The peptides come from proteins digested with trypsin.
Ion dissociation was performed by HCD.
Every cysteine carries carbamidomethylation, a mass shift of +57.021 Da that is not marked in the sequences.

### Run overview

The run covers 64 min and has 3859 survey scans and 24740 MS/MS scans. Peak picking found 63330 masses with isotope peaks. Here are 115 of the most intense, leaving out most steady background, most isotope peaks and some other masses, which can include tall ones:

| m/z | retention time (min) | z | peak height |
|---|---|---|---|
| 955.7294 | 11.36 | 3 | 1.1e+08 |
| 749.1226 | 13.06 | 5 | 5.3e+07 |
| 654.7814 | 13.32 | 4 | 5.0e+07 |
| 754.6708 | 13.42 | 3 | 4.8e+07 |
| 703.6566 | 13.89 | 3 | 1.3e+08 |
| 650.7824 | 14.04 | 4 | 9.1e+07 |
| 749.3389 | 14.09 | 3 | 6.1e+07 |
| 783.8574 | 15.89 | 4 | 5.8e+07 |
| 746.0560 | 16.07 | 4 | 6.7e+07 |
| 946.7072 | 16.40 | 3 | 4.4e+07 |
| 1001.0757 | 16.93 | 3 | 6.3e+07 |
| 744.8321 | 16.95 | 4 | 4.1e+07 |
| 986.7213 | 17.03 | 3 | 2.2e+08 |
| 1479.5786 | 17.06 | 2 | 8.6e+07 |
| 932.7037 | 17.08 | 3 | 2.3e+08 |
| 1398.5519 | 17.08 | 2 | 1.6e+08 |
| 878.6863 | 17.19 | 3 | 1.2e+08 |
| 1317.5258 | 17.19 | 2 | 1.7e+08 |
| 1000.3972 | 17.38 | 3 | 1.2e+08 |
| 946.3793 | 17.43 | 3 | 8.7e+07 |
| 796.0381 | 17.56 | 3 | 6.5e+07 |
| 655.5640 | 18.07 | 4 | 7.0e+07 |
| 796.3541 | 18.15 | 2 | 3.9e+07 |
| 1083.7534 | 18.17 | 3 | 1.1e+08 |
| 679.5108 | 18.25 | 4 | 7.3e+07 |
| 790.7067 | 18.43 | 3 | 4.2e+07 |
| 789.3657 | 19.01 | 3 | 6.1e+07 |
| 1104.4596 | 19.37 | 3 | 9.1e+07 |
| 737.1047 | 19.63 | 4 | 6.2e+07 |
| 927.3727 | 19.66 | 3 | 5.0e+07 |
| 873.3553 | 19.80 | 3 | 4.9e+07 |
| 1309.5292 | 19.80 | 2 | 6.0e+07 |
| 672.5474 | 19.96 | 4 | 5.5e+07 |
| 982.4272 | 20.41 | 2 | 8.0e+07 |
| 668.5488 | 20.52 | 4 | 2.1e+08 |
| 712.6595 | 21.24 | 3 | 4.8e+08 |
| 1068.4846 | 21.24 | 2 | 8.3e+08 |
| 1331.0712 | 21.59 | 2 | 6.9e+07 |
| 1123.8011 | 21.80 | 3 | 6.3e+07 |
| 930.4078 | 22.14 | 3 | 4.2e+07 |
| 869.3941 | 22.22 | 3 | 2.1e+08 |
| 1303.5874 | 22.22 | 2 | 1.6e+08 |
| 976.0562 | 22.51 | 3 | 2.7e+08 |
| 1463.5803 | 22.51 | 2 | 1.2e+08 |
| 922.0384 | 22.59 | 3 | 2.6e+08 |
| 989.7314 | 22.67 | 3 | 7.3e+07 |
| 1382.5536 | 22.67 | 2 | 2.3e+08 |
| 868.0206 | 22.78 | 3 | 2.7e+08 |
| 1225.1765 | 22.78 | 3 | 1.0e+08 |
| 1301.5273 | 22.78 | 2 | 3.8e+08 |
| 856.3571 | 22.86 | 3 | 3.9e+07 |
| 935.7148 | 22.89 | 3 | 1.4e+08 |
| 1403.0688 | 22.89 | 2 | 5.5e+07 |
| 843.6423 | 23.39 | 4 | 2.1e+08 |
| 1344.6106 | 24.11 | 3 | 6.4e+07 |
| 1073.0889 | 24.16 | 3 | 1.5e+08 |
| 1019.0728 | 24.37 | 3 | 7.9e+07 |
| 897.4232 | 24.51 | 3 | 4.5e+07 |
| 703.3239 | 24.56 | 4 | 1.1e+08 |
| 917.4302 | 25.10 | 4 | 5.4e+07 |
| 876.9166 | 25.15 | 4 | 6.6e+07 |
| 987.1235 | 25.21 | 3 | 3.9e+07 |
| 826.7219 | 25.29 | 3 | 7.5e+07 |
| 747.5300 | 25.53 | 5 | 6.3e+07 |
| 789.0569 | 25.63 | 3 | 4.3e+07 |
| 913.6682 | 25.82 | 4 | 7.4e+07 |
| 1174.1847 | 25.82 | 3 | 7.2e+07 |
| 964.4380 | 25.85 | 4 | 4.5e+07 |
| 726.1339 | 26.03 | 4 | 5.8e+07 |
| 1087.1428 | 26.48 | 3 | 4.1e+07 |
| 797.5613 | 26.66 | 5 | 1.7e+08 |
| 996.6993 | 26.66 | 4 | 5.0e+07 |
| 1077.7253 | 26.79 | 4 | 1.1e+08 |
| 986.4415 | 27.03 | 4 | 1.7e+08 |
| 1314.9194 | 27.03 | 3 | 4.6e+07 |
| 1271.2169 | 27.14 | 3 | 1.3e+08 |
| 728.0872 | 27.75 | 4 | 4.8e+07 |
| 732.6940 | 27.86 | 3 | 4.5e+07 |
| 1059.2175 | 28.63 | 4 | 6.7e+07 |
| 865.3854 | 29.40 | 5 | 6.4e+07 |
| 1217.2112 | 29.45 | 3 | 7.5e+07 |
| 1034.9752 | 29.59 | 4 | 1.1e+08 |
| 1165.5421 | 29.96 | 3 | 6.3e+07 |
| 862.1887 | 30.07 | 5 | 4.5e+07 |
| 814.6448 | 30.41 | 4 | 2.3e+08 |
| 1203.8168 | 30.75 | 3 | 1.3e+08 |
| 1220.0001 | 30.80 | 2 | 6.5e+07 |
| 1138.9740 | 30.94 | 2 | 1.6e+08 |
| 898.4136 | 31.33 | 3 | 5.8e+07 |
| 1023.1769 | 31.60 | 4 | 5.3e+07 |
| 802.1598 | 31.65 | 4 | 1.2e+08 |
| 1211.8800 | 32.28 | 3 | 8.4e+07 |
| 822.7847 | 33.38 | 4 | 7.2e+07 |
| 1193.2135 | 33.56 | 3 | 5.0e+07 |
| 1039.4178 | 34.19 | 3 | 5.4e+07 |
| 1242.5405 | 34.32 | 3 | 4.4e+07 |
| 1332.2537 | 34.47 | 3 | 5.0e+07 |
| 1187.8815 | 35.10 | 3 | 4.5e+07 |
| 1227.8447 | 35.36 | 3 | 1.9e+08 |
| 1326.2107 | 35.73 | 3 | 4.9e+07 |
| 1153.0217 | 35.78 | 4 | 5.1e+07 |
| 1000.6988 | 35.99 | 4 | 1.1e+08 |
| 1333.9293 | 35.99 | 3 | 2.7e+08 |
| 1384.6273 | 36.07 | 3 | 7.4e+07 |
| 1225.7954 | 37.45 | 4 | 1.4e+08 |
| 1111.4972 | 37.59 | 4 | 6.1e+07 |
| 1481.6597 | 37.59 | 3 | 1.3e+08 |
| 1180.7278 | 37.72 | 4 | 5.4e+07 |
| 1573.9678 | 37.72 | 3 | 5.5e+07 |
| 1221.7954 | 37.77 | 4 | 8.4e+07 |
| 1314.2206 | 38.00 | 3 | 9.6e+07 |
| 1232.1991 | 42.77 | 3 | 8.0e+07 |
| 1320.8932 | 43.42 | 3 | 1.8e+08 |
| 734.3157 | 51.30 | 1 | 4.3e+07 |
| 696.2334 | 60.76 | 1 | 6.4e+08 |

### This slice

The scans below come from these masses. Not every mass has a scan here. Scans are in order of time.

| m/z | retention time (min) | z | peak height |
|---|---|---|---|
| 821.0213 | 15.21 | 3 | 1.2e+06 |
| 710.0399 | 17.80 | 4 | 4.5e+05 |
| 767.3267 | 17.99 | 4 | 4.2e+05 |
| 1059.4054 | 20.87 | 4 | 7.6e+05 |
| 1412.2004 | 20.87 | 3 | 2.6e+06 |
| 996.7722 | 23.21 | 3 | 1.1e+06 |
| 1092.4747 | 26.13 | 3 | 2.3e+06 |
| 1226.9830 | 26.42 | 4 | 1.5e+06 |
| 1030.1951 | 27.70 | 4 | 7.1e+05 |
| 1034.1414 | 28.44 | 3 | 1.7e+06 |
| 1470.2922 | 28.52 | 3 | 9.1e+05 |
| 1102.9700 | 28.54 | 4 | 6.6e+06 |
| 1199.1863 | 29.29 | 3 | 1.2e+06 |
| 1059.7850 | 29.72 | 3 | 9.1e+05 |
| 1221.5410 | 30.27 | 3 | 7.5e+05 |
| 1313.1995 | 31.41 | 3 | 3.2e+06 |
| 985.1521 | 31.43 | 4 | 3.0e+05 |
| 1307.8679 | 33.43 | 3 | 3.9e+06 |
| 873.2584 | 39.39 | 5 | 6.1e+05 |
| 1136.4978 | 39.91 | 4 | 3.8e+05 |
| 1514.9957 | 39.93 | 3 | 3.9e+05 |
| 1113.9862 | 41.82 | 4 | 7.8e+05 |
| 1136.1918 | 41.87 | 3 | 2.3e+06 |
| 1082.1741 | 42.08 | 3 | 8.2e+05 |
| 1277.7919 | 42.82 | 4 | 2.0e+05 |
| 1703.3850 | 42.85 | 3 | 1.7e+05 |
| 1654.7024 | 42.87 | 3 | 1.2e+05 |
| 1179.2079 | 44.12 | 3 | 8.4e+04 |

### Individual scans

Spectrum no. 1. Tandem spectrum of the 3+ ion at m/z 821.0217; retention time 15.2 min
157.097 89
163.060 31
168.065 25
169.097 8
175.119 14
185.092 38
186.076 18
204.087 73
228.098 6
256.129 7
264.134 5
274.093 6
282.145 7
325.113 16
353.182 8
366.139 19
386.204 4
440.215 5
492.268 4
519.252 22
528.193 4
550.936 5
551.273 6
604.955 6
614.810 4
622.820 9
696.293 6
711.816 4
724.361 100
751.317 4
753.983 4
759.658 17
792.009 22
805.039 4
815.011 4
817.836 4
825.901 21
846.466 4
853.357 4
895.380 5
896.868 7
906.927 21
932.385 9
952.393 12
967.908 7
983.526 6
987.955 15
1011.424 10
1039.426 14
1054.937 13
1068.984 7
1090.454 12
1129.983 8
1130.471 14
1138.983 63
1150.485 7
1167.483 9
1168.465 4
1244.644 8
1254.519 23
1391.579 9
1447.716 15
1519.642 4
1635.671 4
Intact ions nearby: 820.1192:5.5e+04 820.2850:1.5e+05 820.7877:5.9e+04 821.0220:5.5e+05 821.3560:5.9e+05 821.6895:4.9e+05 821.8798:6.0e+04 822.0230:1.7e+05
Annotation:
a(2): 157.097
internal PA: 169.097
y(1): 175.119
b(2): 185.092
internal PAS: 256.129
b(3)-H2O: 264.134
b(3): 282.145
b(4): 353.182
b(5): 440.215
y(4): 519.252
y(13)++: 696.293
b(15)++: 711.816
y(14)-H2O++: 751.317
y(23)+++: 759.658
y(24)+++: 792.009
prec-H2O+++: 815.011
y(15)++: 817.836
y(16)++: 853.357
y(8): 895.380
y(17)++: 896.868
y(18)++: 932.385
y(9): 952.393
y(19)++: 967.908
y(20)++: 1011.424
y(10): 1039.426
y(21)++: 1054.937
y(22)++: 1090.454
y(23)-H2O++: 1129.983
y(23)-NH3++: 1130.471
y(23)++: 1138.983
y(11): 1167.483
y(12): 1254.519
y(13): 1391.579
y(14): 1519.642
Possible sequences: {"SPPASSAASADQHSQSGSSSDNTER": "99%"}

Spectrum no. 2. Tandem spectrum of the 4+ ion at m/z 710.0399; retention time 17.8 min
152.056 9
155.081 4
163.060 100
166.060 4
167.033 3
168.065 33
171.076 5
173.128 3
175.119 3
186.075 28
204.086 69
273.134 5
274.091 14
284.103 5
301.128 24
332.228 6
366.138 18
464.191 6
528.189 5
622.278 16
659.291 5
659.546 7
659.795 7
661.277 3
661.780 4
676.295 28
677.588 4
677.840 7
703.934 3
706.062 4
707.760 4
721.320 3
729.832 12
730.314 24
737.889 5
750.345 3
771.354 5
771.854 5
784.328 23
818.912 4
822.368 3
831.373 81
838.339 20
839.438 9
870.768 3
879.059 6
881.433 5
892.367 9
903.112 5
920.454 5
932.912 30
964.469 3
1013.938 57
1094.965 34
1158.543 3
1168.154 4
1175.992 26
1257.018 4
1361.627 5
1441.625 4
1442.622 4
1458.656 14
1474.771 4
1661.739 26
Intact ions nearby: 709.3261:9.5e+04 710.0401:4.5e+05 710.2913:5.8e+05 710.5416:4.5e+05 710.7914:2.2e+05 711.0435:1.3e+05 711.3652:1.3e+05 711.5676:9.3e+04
Annotation:
oxonium HexNAc-2H2O: 168.065
oxonium HexNAc-H2O: 186.075
oxonium HexNAc: 204.086
a(2): 273.134
b(2): 301.128
y(3): 332.228
oxonium HexHexNAc: 366.138
b(3): 464.191
oxonium Hex2HexNAc: 528.189
Y2+++: 622.278
Y3+++: 676.295
Y0++: 729.832
Y4+++: 730.314
Y5+++: 784.328
Y1++: 831.373
y(8): 881.433
Y2++: 932.912
Y3++: 1013.938
Y4++: 1094.965
y(10): 1158.543
Y5++: 1175.992
Y0: 1458.656
Y1: 1661.739
Possible sequences: {"YHYNGTFEDGKK, glycosylated (about 1378 Da of glycan, composition uncertain)": "90%"}

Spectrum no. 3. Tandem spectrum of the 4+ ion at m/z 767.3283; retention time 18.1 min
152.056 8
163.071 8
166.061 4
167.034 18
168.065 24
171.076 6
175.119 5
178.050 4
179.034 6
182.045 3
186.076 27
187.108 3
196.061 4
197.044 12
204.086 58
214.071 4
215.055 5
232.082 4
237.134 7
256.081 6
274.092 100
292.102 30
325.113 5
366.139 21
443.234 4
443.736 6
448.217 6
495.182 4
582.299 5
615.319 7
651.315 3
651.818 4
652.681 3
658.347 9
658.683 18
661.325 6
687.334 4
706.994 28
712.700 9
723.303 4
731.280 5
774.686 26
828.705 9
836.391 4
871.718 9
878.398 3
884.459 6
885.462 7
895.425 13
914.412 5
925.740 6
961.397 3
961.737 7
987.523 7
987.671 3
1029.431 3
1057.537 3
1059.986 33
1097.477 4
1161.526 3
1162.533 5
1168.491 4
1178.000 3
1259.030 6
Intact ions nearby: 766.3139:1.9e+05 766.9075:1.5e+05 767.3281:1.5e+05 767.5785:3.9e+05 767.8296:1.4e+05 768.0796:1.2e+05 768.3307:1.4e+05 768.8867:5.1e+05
Annotation: none made
Possible sequences: no reliable match

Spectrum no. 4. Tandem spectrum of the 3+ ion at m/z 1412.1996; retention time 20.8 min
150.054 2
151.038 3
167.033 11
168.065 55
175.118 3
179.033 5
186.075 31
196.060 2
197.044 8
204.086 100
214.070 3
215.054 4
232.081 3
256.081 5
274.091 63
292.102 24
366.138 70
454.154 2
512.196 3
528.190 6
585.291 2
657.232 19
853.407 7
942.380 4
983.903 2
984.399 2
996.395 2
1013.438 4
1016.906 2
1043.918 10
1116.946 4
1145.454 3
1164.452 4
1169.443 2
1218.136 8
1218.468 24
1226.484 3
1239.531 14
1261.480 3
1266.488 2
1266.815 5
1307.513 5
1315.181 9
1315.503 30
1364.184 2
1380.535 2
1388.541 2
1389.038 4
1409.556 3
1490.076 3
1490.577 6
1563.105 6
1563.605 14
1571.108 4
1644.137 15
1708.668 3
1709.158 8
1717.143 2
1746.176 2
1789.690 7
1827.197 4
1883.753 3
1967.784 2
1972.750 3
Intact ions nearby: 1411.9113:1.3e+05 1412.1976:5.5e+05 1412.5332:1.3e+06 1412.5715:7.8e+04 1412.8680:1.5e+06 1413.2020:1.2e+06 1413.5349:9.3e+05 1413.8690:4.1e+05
Annotation:
oxonium HexNAc-2H2O: 168.065
y(1): 175.118
oxonium HexNAc-H2O: 186.075
oxonium HexNAc: 204.086
oxonium NeuAc-H2O: 274.091
oxonium NeuAc: 292.102
oxonium HexHexNAc: 366.138
oxonium HexHexNAcFuc: 512.196
oxonium Hex2HexNAc: 528.190
y(4): 585.291
oxonium HexHexNAcNeuAc: 657.232
y(7): 853.407
Y0++: 942.380
y(8): 1013.438
Y1++: 1043.918
Y1+Fuc++: 1116.946
Y2++: 1145.454
Y3++: 1226.484
y(10): 1239.531
Y4++: 1307.513
Y5++: 1388.541
Y5++ iso1: 1389.038
Y0: 1883.753
Possible sequences: {"GPN[Glycan:HexNAc4Hex5Fuc1NeuAc2]CSEPECPGNCHLR": "90%"}

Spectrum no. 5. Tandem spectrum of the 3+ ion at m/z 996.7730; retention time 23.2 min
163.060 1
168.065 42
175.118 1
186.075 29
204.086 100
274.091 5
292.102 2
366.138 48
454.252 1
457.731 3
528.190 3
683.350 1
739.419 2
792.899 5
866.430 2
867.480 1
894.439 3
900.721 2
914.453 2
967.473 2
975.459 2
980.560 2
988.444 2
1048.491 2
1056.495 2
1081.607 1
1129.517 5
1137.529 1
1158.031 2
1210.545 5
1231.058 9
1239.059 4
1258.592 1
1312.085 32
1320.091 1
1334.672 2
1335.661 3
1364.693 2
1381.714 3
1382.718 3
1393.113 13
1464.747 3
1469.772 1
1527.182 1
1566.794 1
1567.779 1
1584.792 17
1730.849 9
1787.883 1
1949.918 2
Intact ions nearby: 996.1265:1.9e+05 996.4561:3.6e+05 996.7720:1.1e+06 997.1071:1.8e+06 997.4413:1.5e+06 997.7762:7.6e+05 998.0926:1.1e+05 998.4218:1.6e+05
Annotation:
oxonium HexNAc-2H2O: 168.065
y(1): 175.118
oxonium HexNAc-H2O: 186.075
oxonium HexNAc: 204.086
oxonium HexHexNAc: 366.138
y(4): 454.252
oxonium Hex2HexNAc: 528.190
y(7): 739.419
Y1++: 792.899
y(8): 867.480
Y2++: 894.439
Y2+Fuc++: 967.473
Y3++: 975.459
y(9): 980.560
Y4++: 1056.495
y(10): 1081.607
Y0: 1381.714
Y0 iso1: 1382.718
Y1: 1584.792
Y1+Fuc: 1730.849
Y2: 1787.883
Y3: 1949.918
Possible sequences: {"DNATLQATLHAAR, glycosylated (about 1607 Da of glycan, composition uncertain)": "90%"}

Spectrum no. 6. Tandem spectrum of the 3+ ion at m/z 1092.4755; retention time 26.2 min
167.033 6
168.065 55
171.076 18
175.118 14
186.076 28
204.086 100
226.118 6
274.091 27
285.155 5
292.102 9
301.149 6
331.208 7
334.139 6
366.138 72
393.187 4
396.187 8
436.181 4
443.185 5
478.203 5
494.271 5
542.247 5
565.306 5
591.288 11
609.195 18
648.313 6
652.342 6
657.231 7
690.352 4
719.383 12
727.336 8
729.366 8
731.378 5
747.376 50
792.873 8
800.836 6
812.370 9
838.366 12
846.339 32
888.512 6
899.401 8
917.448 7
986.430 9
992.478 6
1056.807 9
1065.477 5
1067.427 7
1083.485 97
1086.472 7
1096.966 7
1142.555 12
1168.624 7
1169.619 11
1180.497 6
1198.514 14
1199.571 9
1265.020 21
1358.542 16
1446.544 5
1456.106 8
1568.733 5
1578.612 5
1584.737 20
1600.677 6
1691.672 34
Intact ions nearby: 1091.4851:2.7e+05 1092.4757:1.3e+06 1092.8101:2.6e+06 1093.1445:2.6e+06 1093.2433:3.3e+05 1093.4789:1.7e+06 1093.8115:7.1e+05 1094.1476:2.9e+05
Annotation:
b(2): 171.076
y(1): 175.118
internal PQ: 226.118
y(3): 331.208
internal P[Oxidation]GY: 334.139
internal P[Oxidation]GPQ: 396.187
b(5): 478.203
y(4): 494.271
y(10)++: 542.247
y(5): 565.306
b(6): 591.288
internal P[Oxidation]GYCD: 609.195
b(7): 648.313
y(6): 652.342
a(8): 719.383
b(8)-H2O: 729.366
b(8): 747.376
b(17)++: 792.873
y(7): 812.370
y(15)++: 846.339
y(8): 899.401
b(10): 917.448
y(9): 986.430
y(10)-H2O: 1065.477
y(20)++: 1067.427
y(10): 1083.485
prec-H2O+++: 1086.472
b(22)++: 1096.966
b(12): 1142.555
y(11)-H2O: 1180.497
y(11): 1198.514
b(13): 1199.571
y(24)++: 1265.020
y(12): 1358.542
b(17): 1584.737
y(31)-H2O++: 1600.677
y(15): 1691.672
Possible sequences: {"GP[Oxidation]P[Oxidation]GHLGVP[Oxidation]GPQGP[Oxidation]SGQP[Oxidation]GYCDPSSCSAYGVR": "70%", "another sequence or form": "30%"}

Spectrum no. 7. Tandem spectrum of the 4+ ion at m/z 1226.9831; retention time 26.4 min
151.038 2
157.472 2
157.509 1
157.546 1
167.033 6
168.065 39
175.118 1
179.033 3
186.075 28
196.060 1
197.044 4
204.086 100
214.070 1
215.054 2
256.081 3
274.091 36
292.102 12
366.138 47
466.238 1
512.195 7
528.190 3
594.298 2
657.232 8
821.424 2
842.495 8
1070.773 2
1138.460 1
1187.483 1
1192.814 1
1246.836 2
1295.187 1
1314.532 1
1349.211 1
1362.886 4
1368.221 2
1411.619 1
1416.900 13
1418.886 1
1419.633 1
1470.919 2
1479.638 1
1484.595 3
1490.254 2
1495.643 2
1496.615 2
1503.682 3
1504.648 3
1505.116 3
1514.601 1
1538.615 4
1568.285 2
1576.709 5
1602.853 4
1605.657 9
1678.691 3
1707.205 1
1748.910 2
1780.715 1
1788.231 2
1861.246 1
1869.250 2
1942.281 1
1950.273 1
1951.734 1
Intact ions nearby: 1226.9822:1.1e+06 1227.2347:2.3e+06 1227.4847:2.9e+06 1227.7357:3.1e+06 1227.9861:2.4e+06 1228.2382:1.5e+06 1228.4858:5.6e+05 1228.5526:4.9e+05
Annotation:
oxonium HexNAc-2H2O: 168.065
y(1): 175.118
oxonium HexNAc-H2O: 186.075
oxonium HexNAc: 204.086
oxonium NeuAc-H2O: 274.091
oxonium NeuAc: 292.102
oxonium HexHexNAc: 366.138
y(4): 466.238
oxonium HexHexNAcFuc: 512.195
oxonium Hex2HexNAc: 528.190
y(5): 594.298
oxonium HexHexNAcNeuAc: 657.232
y(7): 821.424
Y1+++: 1070.773
Y2+++: 1138.460
y(12): 1419.633
Y1++: 1605.657
Y1+Fuc++: 1678.691
Y2++: 1707.205
Y3++: 1788.231
Y4++: 1869.250
Y5++: 1950.273
Possible sequences: {"DVDECALGTHN[Glycan:HexNAc4Hex4Fuc1NeuAc1]CSEAETCHNIQGSFR": "90%"}

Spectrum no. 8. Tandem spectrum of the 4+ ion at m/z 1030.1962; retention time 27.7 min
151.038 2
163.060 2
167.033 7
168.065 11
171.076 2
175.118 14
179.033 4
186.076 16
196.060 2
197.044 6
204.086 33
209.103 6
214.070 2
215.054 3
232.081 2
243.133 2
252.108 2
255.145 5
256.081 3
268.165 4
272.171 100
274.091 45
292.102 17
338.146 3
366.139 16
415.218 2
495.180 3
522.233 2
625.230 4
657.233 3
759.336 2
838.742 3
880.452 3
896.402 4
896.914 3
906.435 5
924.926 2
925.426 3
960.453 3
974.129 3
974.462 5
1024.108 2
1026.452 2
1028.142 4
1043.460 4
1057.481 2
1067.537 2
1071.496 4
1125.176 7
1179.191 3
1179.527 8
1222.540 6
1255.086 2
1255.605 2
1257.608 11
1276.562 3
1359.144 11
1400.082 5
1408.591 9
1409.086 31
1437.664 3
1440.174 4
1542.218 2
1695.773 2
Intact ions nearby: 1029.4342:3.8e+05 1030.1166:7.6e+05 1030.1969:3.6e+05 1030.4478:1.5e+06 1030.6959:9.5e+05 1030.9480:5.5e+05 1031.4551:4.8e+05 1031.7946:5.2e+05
Annotation: none made
Possible sequences: unidentified

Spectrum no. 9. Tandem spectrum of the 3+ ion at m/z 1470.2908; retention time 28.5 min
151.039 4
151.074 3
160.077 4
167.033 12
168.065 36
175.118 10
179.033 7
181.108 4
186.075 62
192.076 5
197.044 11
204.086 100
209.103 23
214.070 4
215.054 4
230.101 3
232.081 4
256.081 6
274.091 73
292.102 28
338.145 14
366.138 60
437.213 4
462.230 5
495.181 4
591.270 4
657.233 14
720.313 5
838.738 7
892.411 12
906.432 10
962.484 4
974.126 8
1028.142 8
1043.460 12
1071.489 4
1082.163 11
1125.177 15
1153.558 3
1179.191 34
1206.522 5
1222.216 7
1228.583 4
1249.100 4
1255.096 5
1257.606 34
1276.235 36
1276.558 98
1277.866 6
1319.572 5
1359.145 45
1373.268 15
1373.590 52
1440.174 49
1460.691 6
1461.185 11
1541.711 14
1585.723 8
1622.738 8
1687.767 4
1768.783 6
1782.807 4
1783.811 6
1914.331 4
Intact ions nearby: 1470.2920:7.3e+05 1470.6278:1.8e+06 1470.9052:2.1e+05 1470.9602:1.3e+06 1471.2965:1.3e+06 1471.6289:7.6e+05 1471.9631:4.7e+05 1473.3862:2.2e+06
Annotation:
oxonium HexNAc-2H2O: 168.065
y(1): 175.118
a(2): 181.108
oxonium HexNAc-H2O: 186.075
oxonium HexNAc: 204.086
b(2): 209.103
oxonium NeuAc-H2O: 274.091
oxonium NeuAc: 292.102
b(3): 338.145
oxonium HexHexNAc: 366.138
b(4): 437.213
y(4): 462.230
y(5): 591.270
oxonium HexHexNAcNeuAc: 657.233
y(6): 720.313
Y0+++: 838.738
Y1+++: 906.432
y(9): 1043.460
y(20)++: 1153.558
y(10): 1206.522
Y0++: 1257.606
Y1++: 1359.145
Possible sequences: {"AHEVSEISVRTVYPPEEETGER with O-linked sugar of composition HexNAc2Hex2NeuAc4 (+1894.646 Da) (unlocalised)": "90%"}

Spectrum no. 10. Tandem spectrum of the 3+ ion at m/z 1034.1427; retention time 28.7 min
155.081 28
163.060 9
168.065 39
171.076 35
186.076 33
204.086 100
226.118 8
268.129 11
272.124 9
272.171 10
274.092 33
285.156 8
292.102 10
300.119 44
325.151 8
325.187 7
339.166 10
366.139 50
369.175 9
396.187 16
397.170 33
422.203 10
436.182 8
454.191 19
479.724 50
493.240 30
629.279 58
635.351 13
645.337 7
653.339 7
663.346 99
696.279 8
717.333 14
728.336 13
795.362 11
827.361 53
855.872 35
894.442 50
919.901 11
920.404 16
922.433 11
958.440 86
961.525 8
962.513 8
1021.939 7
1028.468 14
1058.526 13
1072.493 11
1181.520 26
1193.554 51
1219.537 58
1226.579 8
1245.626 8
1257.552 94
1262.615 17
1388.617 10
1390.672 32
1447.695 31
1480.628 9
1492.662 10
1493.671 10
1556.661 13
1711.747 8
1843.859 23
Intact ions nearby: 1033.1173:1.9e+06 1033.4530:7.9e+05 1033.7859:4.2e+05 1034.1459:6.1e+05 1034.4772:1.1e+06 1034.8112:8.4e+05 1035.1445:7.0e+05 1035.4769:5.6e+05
Annotation:
internal PG: 155.081
internal P[Oxidation]G: 171.076
internal PQ: 226.118
internal GPP[Oxidation]: 268.129
y(2): 272.171
internal P[Oxidation]GE: 300.119
internal GPP[Oxidation]G: 325.151
b(4): 325.187
internal PP[Oxidation]GA: 339.166
internal P[Oxidation]GPQ: 396.187
internal PP[Oxidation]GE: 397.170
internal PGPP[Oxidation]G: 422.203
y(10)++: 479.724
internal PGPP[Oxidation]GA: 493.240
y(13)++: 629.279
a(8): 635.351
b(8)-H2O: 645.337
y(7)-CH4SO: 653.339
b(8): 663.346
y(7): 717.333
y(17)-CH4SO++: 795.362
y(17)++: 827.361
y(18)++: 855.872
y(10)-CH4SO: 894.442
y(19)++: 919.901
y(19)++ iso1: 920.404
y(10): 958.440
y(21)++: 1021.939
prec-NH3+++: 1028.468
b(12): 1058.526
y(13)-CH4SO: 1193.554
y(25)++: 1219.537
y(13): 1257.552
b(14): 1262.615
y(29)++: 1388.617
b(15): 1390.672
b(16): 1447.695
y(16)-CH4SO: 1492.662
y(16)-CH4SO iso1: 1493.671
y(16): 1556.661
b(20): 1843.859
Possible sequences: {"GLPGPP[Oxidation]GAP[Oxidation]GPQGFQGPP[Oxidation]GEP[Oxidation]GEP[Oxidation]GASGPM[Oxidation]GPR": "20%", "GLPGPP[Oxidation]GAP[Oxidation]GPQGFQGPP[Oxidation]GEP[Oxidation]GEP[Oxidation]GASGP[Oxidation]MGPR": "10%", "another sequence or form": "70%"}
These differ only in where the modification sits.

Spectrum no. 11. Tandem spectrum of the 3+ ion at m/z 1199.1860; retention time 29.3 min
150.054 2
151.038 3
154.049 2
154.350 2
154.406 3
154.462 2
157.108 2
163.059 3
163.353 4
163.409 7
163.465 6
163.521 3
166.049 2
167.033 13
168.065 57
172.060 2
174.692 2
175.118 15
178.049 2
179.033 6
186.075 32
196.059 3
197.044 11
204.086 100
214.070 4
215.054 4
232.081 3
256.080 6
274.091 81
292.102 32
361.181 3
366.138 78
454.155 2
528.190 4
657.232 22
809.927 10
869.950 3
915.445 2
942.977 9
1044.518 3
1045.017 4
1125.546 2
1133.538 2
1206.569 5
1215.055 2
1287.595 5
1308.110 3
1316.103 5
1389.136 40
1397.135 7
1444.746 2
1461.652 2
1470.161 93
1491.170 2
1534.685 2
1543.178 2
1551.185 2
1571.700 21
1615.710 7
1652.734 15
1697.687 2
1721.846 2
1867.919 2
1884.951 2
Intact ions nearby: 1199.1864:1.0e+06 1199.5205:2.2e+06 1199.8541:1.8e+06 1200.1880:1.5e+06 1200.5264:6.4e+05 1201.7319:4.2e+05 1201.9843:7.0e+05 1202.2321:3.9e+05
Annotation: none made
Possible sequences: unassigned

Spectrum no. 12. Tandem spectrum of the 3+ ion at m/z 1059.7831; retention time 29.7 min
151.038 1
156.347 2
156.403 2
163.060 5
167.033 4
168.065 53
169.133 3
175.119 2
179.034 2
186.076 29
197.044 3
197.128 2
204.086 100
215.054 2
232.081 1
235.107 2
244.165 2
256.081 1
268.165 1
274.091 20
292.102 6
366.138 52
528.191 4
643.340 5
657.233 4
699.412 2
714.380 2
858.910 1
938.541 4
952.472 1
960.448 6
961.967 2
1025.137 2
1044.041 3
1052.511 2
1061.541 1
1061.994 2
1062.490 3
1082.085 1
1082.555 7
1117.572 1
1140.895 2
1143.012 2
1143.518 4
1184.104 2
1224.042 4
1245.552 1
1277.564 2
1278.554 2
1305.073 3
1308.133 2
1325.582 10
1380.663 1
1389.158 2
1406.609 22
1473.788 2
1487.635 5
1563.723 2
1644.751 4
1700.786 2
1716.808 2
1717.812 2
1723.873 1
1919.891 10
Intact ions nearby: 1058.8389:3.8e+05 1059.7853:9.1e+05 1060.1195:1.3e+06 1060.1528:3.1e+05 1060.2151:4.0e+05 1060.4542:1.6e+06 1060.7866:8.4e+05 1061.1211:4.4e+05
Annotation:
oxonium HexNAc-2H2O: 168.065
oxonium HexNAc-H2O: 186.076
oxonium HexNAc: 204.086
b(2): 235.107
oxonium HexHexNAc: 366.138
oxonium Hex2HexNAc: 528.191
y(6): 643.340
y(7): 714.380
Y0++: 858.910
y(9): 952.472
Y1++: 960.448
Y2++: 1061.994
Y2++ iso1: 1062.490
Y3++: 1143.012
Y3++ iso1: 1143.518
Y4++: 1224.042
Y5++: 1305.073
b(12)-NH3: 1325.582
Y0: 1716.808
Y0 iso1: 1717.812
Y1: 1919.891
Possible sequences: {"SFMVNWTHAPGNVEK plus an N-glycan near 1461 Da; its composition is open": "90%"}

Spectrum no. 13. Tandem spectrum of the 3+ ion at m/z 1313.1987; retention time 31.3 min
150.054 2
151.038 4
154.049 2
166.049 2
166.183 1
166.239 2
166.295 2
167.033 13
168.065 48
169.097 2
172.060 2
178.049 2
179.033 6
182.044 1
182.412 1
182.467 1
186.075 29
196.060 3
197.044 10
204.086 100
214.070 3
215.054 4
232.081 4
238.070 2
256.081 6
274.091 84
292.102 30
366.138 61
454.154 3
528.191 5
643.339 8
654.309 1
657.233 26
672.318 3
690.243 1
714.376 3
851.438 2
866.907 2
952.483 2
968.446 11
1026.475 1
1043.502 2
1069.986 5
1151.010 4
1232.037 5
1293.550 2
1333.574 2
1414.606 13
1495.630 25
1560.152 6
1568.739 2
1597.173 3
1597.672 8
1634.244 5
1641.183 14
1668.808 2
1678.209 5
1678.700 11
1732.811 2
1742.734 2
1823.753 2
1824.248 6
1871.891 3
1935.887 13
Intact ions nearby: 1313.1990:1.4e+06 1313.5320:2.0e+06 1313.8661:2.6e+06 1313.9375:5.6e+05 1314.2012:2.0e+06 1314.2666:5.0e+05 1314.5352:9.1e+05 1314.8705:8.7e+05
Annotation:
oxonium HexNAc-2H2O: 168.065
internal AP: 169.097
oxonium HexNAc-H2O: 186.075
oxonium HexNAc: 204.086
oxonium NeuAc-H2O: 274.091
oxonium NeuAc: 292.102
oxonium HexHexNAc: 366.138
oxonium Hex2HexNAc: 528.191
y(6): 643.339
oxonium HexHexNAcNeuAc: 657.233
y(7): 714.376
y(8): 851.438
Y0++: 866.907
y(9): 952.483
Y1++: 968.446
b(9)-CH4SO: 1026.475
Y2++: 1069.986
Y3++: 1151.010
Y4++: 1232.037
Y0: 1732.811
Y1: 1935.887
Possible sequences: {"SFM[Oxidation]VN[Glycan:HexNAc4Hex5NeuAc2]WTHAPGNVEK": "90%"}

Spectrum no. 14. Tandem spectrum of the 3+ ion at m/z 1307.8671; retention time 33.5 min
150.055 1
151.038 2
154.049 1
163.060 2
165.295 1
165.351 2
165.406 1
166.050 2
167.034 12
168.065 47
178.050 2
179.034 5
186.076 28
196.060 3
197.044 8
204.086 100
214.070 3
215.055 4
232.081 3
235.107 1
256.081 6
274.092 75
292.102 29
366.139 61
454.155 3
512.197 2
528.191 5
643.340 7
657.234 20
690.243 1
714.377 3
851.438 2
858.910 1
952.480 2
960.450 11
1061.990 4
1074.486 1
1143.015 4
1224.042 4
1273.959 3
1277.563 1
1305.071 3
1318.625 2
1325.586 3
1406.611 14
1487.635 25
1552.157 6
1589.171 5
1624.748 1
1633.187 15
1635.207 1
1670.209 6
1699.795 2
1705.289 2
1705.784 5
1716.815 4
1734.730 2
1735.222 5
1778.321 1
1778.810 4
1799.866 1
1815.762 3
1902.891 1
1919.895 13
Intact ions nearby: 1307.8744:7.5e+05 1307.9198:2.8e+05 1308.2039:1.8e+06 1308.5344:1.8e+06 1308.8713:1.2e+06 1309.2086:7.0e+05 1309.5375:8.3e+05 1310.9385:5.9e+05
Annotation:
oxonium HexNAc-2H2O: 168.065
oxonium HexNAc-H2O: 186.076
oxonium HexNAc: 204.086
b(2): 235.107
oxonium NeuAc-H2O: 274.092
oxonium NeuAc: 292.102
oxonium HexHexNAc: 366.139
oxonium Hex2HexNAc: 528.191
y(6): 643.340
oxonium HexHexNAcNeuAc: 657.234
y(7): 714.377
y(8): 851.438
Y0++: 858.910
y(9): 952.480
Y1++: 960.450
Y2++: 1061.990
b(9): 1074.486
Y3++: 1143.015
Y4++: 1224.042
Y5++: 1305.071
b(12)-NH3: 1325.586
Y0: 1716.815
Y1: 1919.895
Possible sequences: {"SFMVNWTHAPGNVEK with an N-glycan of about 2205 Da, composition not settled": "90%"}

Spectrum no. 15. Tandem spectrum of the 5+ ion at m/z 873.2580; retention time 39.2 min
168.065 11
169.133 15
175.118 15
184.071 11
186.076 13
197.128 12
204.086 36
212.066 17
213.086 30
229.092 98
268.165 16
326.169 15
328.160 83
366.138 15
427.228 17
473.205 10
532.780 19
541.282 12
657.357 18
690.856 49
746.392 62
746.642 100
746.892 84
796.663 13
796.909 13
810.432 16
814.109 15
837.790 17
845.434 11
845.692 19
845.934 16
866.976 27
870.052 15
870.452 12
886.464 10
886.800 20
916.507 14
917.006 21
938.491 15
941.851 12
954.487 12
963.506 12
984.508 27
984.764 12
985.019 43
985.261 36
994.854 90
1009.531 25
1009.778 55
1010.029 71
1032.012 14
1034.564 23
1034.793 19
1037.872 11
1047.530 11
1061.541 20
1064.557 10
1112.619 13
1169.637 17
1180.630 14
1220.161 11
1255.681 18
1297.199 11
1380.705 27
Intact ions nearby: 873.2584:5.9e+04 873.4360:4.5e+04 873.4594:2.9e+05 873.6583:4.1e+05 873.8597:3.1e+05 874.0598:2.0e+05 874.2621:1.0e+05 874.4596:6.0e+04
Annotation:
internal PV-CO: 169.133
y(1): 175.118
internal PV: 197.128
b(2)-NH3: 212.066
internal PD: 213.086
b(2): 229.092
internal PVA: 268.165
internal EPV: 326.169
b(3): 328.160
b(4): 427.228
internal PDIM[Oxidation]: 473.205
y(9)++: 532.780
b(10)++: 541.282
b(13)++: 690.856
y(14)++: 810.432
y(15)++: 866.976
y(7): 870.452
y(24)+++: 886.464
y(24)+++ iso1: 886.800
y(16)++: 916.507
y(16)++ iso1: 917.006
b(9): 984.508
y(27)+++: 994.854
y(18)++: 1034.564
y(28)+++: 1037.872
y(9)-NH3: 1047.530
y(29)+++: 1061.541
y(9): 1064.557
y(20)++: 1112.619
y(21)++: 1169.637
b(11): 1180.630
y(22)++: 1220.161
y(23)++: 1255.681
b(13): 1380.705
Possible sequences: {"NNVVSVNKEPVAEPDIM[Oxidation]ATNGVVHVITNVLQPPANRPQER": "99%"}

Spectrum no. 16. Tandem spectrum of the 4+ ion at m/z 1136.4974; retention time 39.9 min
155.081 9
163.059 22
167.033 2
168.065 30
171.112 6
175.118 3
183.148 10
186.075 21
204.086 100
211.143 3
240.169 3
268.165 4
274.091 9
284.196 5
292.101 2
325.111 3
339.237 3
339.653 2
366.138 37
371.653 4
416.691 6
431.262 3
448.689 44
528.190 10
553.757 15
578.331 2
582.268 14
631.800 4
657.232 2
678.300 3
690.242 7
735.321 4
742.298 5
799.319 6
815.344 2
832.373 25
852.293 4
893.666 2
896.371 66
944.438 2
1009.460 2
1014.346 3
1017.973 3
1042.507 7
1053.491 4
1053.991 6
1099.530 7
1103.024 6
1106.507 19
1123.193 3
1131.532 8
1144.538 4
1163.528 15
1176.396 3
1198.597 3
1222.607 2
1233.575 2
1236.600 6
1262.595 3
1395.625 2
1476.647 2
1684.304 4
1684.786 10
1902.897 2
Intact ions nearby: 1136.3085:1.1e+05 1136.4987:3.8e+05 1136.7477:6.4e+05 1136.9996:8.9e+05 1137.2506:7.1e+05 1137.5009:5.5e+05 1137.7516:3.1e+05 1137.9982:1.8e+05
Annotation: none made
Possible sequences: unidentified

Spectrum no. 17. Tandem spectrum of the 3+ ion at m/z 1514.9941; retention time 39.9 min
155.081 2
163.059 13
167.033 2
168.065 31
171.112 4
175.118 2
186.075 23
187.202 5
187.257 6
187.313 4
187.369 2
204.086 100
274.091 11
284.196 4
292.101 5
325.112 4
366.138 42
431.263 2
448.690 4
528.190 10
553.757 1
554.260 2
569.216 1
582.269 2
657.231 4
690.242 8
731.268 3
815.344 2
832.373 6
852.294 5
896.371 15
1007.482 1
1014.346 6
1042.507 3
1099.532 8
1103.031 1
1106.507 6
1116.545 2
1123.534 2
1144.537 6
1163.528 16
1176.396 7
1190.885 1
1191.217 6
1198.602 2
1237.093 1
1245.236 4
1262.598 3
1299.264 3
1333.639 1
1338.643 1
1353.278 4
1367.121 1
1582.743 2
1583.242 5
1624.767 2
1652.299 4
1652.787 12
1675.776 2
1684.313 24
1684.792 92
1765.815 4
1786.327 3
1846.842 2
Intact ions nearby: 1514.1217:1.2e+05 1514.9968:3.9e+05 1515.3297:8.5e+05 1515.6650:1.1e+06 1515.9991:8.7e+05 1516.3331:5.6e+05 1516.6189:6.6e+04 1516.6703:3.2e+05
Annotation:
internal GP: 155.081
oxonium HexNAc-2H2O: 168.065
b(2): 171.112
y(1): 175.118
oxonium HexNAc-H2O: 186.075
oxonium HexNAc: 204.086
b(3): 284.196
oxonium HexHexNAc: 366.138
b(4): 431.263
y(7)++: 448.690
oxonium Hex2HexNAc: 528.190
y(9)++: 553.757
y(9)++ iso1: 554.260
y(10)++: 582.269
y(7)-CH4SO: 832.373
y(7): 896.371
b(9): 1007.482
y(9)-CH4SO: 1042.507
y(10)-CH4SO: 1099.532
y(9): 1106.507
a(10): 1116.545
b(10): 1144.537
y(10): 1163.528
Y2+++: 1190.885
y(11)-CH4SO: 1198.602
y(11): 1262.598
y(12): 1333.639
Y0++: 1582.743
Y0++ iso1: 1583.242
b(15): 1684.792
Possible sequences: {"AVIFFGDQEHPNVTEFAVGPLPGPCYM[Oxidation]R with an N-glycan of about 1378 Da, composition not settled": "90%"}

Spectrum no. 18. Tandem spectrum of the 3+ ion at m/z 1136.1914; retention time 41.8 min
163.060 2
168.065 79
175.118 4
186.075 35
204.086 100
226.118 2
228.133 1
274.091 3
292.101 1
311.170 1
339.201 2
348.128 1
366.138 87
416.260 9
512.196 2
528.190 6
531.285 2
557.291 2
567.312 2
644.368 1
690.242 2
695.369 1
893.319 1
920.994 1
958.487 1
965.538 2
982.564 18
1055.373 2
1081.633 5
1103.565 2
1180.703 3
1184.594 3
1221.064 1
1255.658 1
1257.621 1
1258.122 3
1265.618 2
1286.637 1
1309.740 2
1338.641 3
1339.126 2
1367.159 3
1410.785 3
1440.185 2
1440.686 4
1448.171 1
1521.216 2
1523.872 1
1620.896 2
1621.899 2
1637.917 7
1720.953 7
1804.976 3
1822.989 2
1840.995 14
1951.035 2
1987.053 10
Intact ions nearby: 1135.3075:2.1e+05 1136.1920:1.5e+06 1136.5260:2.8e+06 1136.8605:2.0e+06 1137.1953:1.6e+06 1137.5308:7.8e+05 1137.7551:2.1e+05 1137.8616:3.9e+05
Annotation:
oxonium HexNAc-2H2O: 168.065
y(1): 175.118
oxonium HexNAc-H2O: 186.075
oxonium HexNAc: 204.086
internal PQ: 226.118
b(2): 228.133
b(3)-H2O: 311.170
internal PQL: 339.201
oxonium HexHexNAc: 366.138
y(3): 416.260
oxonium HexHexNAcFuc: 512.196
oxonium Hex2HexNAc: 528.190
y(4): 531.285
b(5): 557.291
internal PQLLD: 567.312
y(5): 644.368
internal PQLLDQ: 695.369
Y1++: 920.994
y(8)-NH3: 965.538
y(8): 982.564
y(9): 1081.633
Y3++: 1103.565
y(10): 1180.703
Y4++: 1184.594
Y5++: 1265.618
y(11): 1309.740
y(12): 1410.785
y(13): 1523.872
Y0: 1637.917
Y1: 1840.995
Y1+Fuc: 1987.053
Possible sequences: {"NLTEVVPQLLDQLR, glycosylated (about 1769 Da of glycan, composition uncertain)": "90%"}

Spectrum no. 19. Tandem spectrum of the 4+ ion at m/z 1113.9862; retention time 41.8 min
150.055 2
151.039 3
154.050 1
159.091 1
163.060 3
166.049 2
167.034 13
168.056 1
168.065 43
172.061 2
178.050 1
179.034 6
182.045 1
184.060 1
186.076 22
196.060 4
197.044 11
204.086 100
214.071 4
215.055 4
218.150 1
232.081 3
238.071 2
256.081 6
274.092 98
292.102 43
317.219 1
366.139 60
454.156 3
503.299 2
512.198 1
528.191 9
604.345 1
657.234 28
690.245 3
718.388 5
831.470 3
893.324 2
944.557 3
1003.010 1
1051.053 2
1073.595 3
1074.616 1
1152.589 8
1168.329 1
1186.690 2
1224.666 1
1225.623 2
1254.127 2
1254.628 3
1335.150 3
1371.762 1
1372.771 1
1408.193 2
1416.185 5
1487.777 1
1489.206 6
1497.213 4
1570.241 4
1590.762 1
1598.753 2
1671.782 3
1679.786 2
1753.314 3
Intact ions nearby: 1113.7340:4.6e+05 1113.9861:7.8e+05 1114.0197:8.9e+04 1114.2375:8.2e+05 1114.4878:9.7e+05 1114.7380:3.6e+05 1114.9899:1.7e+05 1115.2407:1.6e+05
Annotation:
imm. W: 159.091
oxonium HexNAc-2H2O: 168.065
oxonium HexNAc-H2O: 186.076
oxonium HexNAc: 204.086
y(2): 218.150
oxonium NeuAc-H2O: 274.092
oxonium NeuAc: 292.102
y(3): 317.219
oxonium HexHexNAc: 366.139
y(4): 503.299
oxonium HexHexNAcFuc: 512.198
oxonium Hex2HexNAc: 528.191
y(5): 604.345
oxonium HexHexNAcNeuAc: 657.234
y(6): 718.388
y(7): 831.470
y(8): 944.557
Y0++: 1051.053
y(9): 1073.595
Y1++: 1152.589
y(10): 1186.690
Y1+Fuc++: 1225.623
Y2++: 1254.127
Y2++ iso1: 1254.628
Y3++: 1335.150
y(12): 1371.762
y(12) iso1: 1372.771
Y4++: 1416.185
Y5++: 1497.213
Possible sequences: {"VLSN[Glycan:HexNAc4Hex5Fuc1NeuAc2]NSDANLELINTWVAK picked at isotope +1": "90%"}

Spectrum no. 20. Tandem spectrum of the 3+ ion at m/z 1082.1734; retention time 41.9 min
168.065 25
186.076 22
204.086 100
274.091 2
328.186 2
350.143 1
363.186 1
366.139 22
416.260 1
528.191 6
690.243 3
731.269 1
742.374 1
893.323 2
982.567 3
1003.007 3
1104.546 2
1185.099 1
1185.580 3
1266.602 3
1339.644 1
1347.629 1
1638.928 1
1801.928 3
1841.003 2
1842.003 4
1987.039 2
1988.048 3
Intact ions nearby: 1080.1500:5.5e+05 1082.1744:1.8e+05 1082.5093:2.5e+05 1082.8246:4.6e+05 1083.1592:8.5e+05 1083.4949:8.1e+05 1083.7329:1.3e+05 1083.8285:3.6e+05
Annotation: none made
Possible sequences: unassigned

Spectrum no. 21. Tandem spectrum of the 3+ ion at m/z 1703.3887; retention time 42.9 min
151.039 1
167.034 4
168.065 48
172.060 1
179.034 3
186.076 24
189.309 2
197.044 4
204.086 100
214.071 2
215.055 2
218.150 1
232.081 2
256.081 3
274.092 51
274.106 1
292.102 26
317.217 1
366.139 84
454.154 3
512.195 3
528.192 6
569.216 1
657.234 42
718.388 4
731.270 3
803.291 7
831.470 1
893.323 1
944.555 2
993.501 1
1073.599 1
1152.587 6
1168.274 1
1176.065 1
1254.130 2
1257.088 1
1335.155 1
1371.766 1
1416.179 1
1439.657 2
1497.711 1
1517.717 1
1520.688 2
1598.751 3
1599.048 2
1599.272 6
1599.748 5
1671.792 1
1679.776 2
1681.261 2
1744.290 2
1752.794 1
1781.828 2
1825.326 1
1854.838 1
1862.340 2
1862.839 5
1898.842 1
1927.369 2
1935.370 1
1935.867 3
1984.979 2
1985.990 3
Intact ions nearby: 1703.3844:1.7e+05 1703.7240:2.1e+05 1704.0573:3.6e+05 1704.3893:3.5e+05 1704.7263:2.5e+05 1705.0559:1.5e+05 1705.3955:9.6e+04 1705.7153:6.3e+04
Annotation:
oxonium HexNAc-2H2O: 168.065
oxonium HexNAc-H2O: 186.076
oxonium HexNAc: 204.086
y(2): 218.150
oxonium NeuAc-H2O: 274.092
oxonium NeuAc: 292.102
y(3): 317.217
oxonium HexHexNAc: 366.139
oxonium HexHexNAcFuc: 512.195
oxonium Hex2HexNAc: 528.192
oxonium HexHexNAcNeuAc: 657.234
y(6): 718.388
y(7): 831.470
y(8): 944.555
y(9): 1073.599
Y1++: 1152.587
Y2++: 1254.130
Y3++: 1335.155
y(12): 1371.766
Y4++: 1416.179
y(18)-NH3: 1984.979
y(18)-NH3 iso1: 1985.990
Possible sequences: {"VLSN[Glycan:HexNAc5Hex6Fuc1NeuAc3]NSDANLELINTWVAK": "90%"}

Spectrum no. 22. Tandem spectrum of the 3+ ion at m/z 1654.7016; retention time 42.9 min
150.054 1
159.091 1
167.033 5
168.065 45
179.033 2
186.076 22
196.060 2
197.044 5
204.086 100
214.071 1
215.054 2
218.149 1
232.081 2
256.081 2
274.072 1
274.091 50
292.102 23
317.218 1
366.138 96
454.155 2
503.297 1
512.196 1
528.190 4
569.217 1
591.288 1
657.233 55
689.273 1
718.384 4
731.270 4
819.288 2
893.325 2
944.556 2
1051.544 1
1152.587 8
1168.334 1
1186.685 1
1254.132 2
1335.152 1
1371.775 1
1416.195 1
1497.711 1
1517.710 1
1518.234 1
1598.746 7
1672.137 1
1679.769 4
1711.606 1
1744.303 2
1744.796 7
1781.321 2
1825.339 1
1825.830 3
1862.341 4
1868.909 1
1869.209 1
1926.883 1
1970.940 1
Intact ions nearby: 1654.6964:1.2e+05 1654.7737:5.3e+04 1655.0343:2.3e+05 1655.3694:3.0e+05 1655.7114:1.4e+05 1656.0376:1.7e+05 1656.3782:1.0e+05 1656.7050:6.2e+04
Annotation:
imm. W: 159.091
oxonium HexNAc-2H2O: 168.065
oxonium HexNAc-H2O: 186.076
oxonium HexNAc: 204.086
y(2): 218.149
oxonium NeuAc-H2O: 274.091
oxonium NeuAc: 292.102
y(3): 317.218
oxonium HexHexNAc: 366.138
y(4): 503.297
oxonium Hex2HexNAc: 528.190
oxonium HexHexNAcNeuAc: 657.233
y(6): 718.384
y(8): 944.556
Y1++: 1152.587
y(10): 1186.685
Y2++: 1254.132
Y3++: 1335.152
y(12): 1371.775
Y4++: 1416.195
Possible sequences: {"VLSNNSDANLELINTWVAK with an N-glycan of about 2861 Da, composition not settled": "90%"}

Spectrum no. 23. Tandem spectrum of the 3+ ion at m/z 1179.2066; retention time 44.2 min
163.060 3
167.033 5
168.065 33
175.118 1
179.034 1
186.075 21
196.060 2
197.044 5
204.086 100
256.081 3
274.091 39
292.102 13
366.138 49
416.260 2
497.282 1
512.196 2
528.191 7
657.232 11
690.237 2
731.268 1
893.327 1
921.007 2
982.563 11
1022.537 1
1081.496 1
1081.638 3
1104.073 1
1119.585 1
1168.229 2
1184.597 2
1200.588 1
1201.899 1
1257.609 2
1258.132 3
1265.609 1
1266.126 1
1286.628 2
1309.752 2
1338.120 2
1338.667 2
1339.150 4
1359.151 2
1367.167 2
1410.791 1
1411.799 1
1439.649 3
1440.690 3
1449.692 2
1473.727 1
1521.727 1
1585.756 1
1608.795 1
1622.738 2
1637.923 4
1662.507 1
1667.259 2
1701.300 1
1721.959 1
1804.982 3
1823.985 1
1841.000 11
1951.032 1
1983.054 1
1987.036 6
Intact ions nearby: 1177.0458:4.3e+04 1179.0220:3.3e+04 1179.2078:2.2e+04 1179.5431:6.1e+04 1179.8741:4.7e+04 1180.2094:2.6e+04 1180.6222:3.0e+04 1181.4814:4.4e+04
Annotation:
oxonium HexNAc-2H2O: 168.065
y(1): 175.118
oxonium HexNAc-H2O: 186.075
oxonium HexNAc: 204.086
oxonium NeuAc-H2O: 274.091
oxonium NeuAc: 292.102
oxonium HexHexNAc: 366.138
y(3): 416.260
oxonium HexHexNAcFuc: 512.196
oxonium Hex2HexNAc: 528.191
oxonium HexHexNAcNeuAc: 657.232
Y1++: 921.007
y(8): 982.563
Y2++: 1022.537
y(9): 1081.638
Y4++: 1184.597
Y5++: 1265.609
y(11): 1309.752
y(12): 1410.791
y(12) iso1: 1411.799
Y0: 1637.923
Y1: 1841.000
Y1+Fuc: 1987.036
Possible sequences: {"N[Glycan:HexNAc4Hex4Fuc1NeuAc1]LTEVVPQLLDQLR": "90%"}

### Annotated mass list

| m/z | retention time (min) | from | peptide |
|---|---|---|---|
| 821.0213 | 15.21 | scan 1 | SPPASSAASADQHSQSGSSSDNTER |
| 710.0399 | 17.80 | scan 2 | YHYNGTFEDGKK carrying about 1378 Da of N-glycan of unsettled composition |
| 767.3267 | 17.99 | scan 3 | no label |
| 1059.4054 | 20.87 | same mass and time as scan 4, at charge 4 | GPN[Glycan:HexNAc4Hex5Fuc1NeuAc2]CSEPECPGNCHLR |
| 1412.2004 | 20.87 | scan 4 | GPN[Glycan:HexNAc4Hex5Fuc1NeuAc2]CSEPECPGNCHLR |
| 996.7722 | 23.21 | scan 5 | DNATLQATLHAAR, glycosylated (about 1607 Da of glycan, composition uncertain) |
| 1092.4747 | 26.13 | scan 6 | GP[Oxidation]P[Oxidation]GHLGVP[Oxidation]GPQGP[Oxidation]SGQP[Oxidation]GYCDPSSCSAYGVR (uncertain) |
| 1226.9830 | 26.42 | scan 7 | DVDECALGTHN[Glycan:HexNAc4Hex4Fuc1NeuAc1]CSEAETCHNIQGSFR |
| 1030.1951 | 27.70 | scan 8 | no label |
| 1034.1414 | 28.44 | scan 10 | GLPGPP[Oxidation]GAP[Oxidation]GPQGFQGPP[Oxidation]GEP[Oxidation]GEP[Oxidation]GASGPM[Oxidation]GPR (only a guess) |
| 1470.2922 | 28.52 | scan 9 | AHEVSEISVRTVYPPEEETGER, carrying O-linked sugar of composition HexNAc2Hex2NeuAc4 (+1894.646 Da) at an undetermined site |
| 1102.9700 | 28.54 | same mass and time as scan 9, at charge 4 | AHEVSEISVRTVYPPEEETGER and O-linked sugar of composition HexNAc2Hex2NeuAc4 (+1894.646 Da), position not fixed by the fragments |
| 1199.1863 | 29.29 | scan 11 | no label |
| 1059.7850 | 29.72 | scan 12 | SFMVNWTHAPGNVEK with an N-glycan of about 1461 Da, composition not settled |
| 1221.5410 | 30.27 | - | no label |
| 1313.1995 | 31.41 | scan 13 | SFM[Oxidation]VN[Glycan:HexNAc4Hex5NeuAc2]WTHAPGNVEK |
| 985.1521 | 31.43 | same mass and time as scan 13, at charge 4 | SFM[Oxidation]VN[Glycan:HexNAc4Hex5NeuAc2]WTHAPGNVEK |
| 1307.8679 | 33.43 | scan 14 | SFMVNWTHAPGNVEK plus an N-glycan near 2205 Da; its composition is open |
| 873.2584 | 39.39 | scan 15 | NNVVSVNKEPVAEPDIM[Oxidation]ATNGVVHVITNVLQPPANRPQER |
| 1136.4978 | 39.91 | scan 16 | no label |
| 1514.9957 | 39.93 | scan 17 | AVIFFGDQEHPNVTEFAVGPLPGPCYM[Oxidation]R plus an N-glycan near 1378 Da; its composition is open |
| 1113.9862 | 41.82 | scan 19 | VLSN[Glycan:HexNAc4Hex5Fuc1NeuAc2]NSDANLELINTWVAK picked at isotope +1 |
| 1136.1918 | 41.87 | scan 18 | NLTEVVPQLLDQLR with an N-glycan of about 1769 Da, composition not settled |
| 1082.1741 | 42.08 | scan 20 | no label |
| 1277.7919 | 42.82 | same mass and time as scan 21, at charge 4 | VLSN[Glycan:HexNAc5Hex6Fuc1NeuAc3]NSDANLELINTWVAK |
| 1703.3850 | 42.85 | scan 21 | VLSN[Glycan:HexNAc5Hex6Fuc1NeuAc3]NSDANLELINTWVAK |
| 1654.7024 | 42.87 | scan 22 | VLSNNSDANLELINTWVAK with an N-glycan of about 2861 Da, composition not settled |
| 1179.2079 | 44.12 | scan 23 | N[Glycan:HexNAc4Hex4Fuc1NeuAc1]LTEVVPQLLDQLR |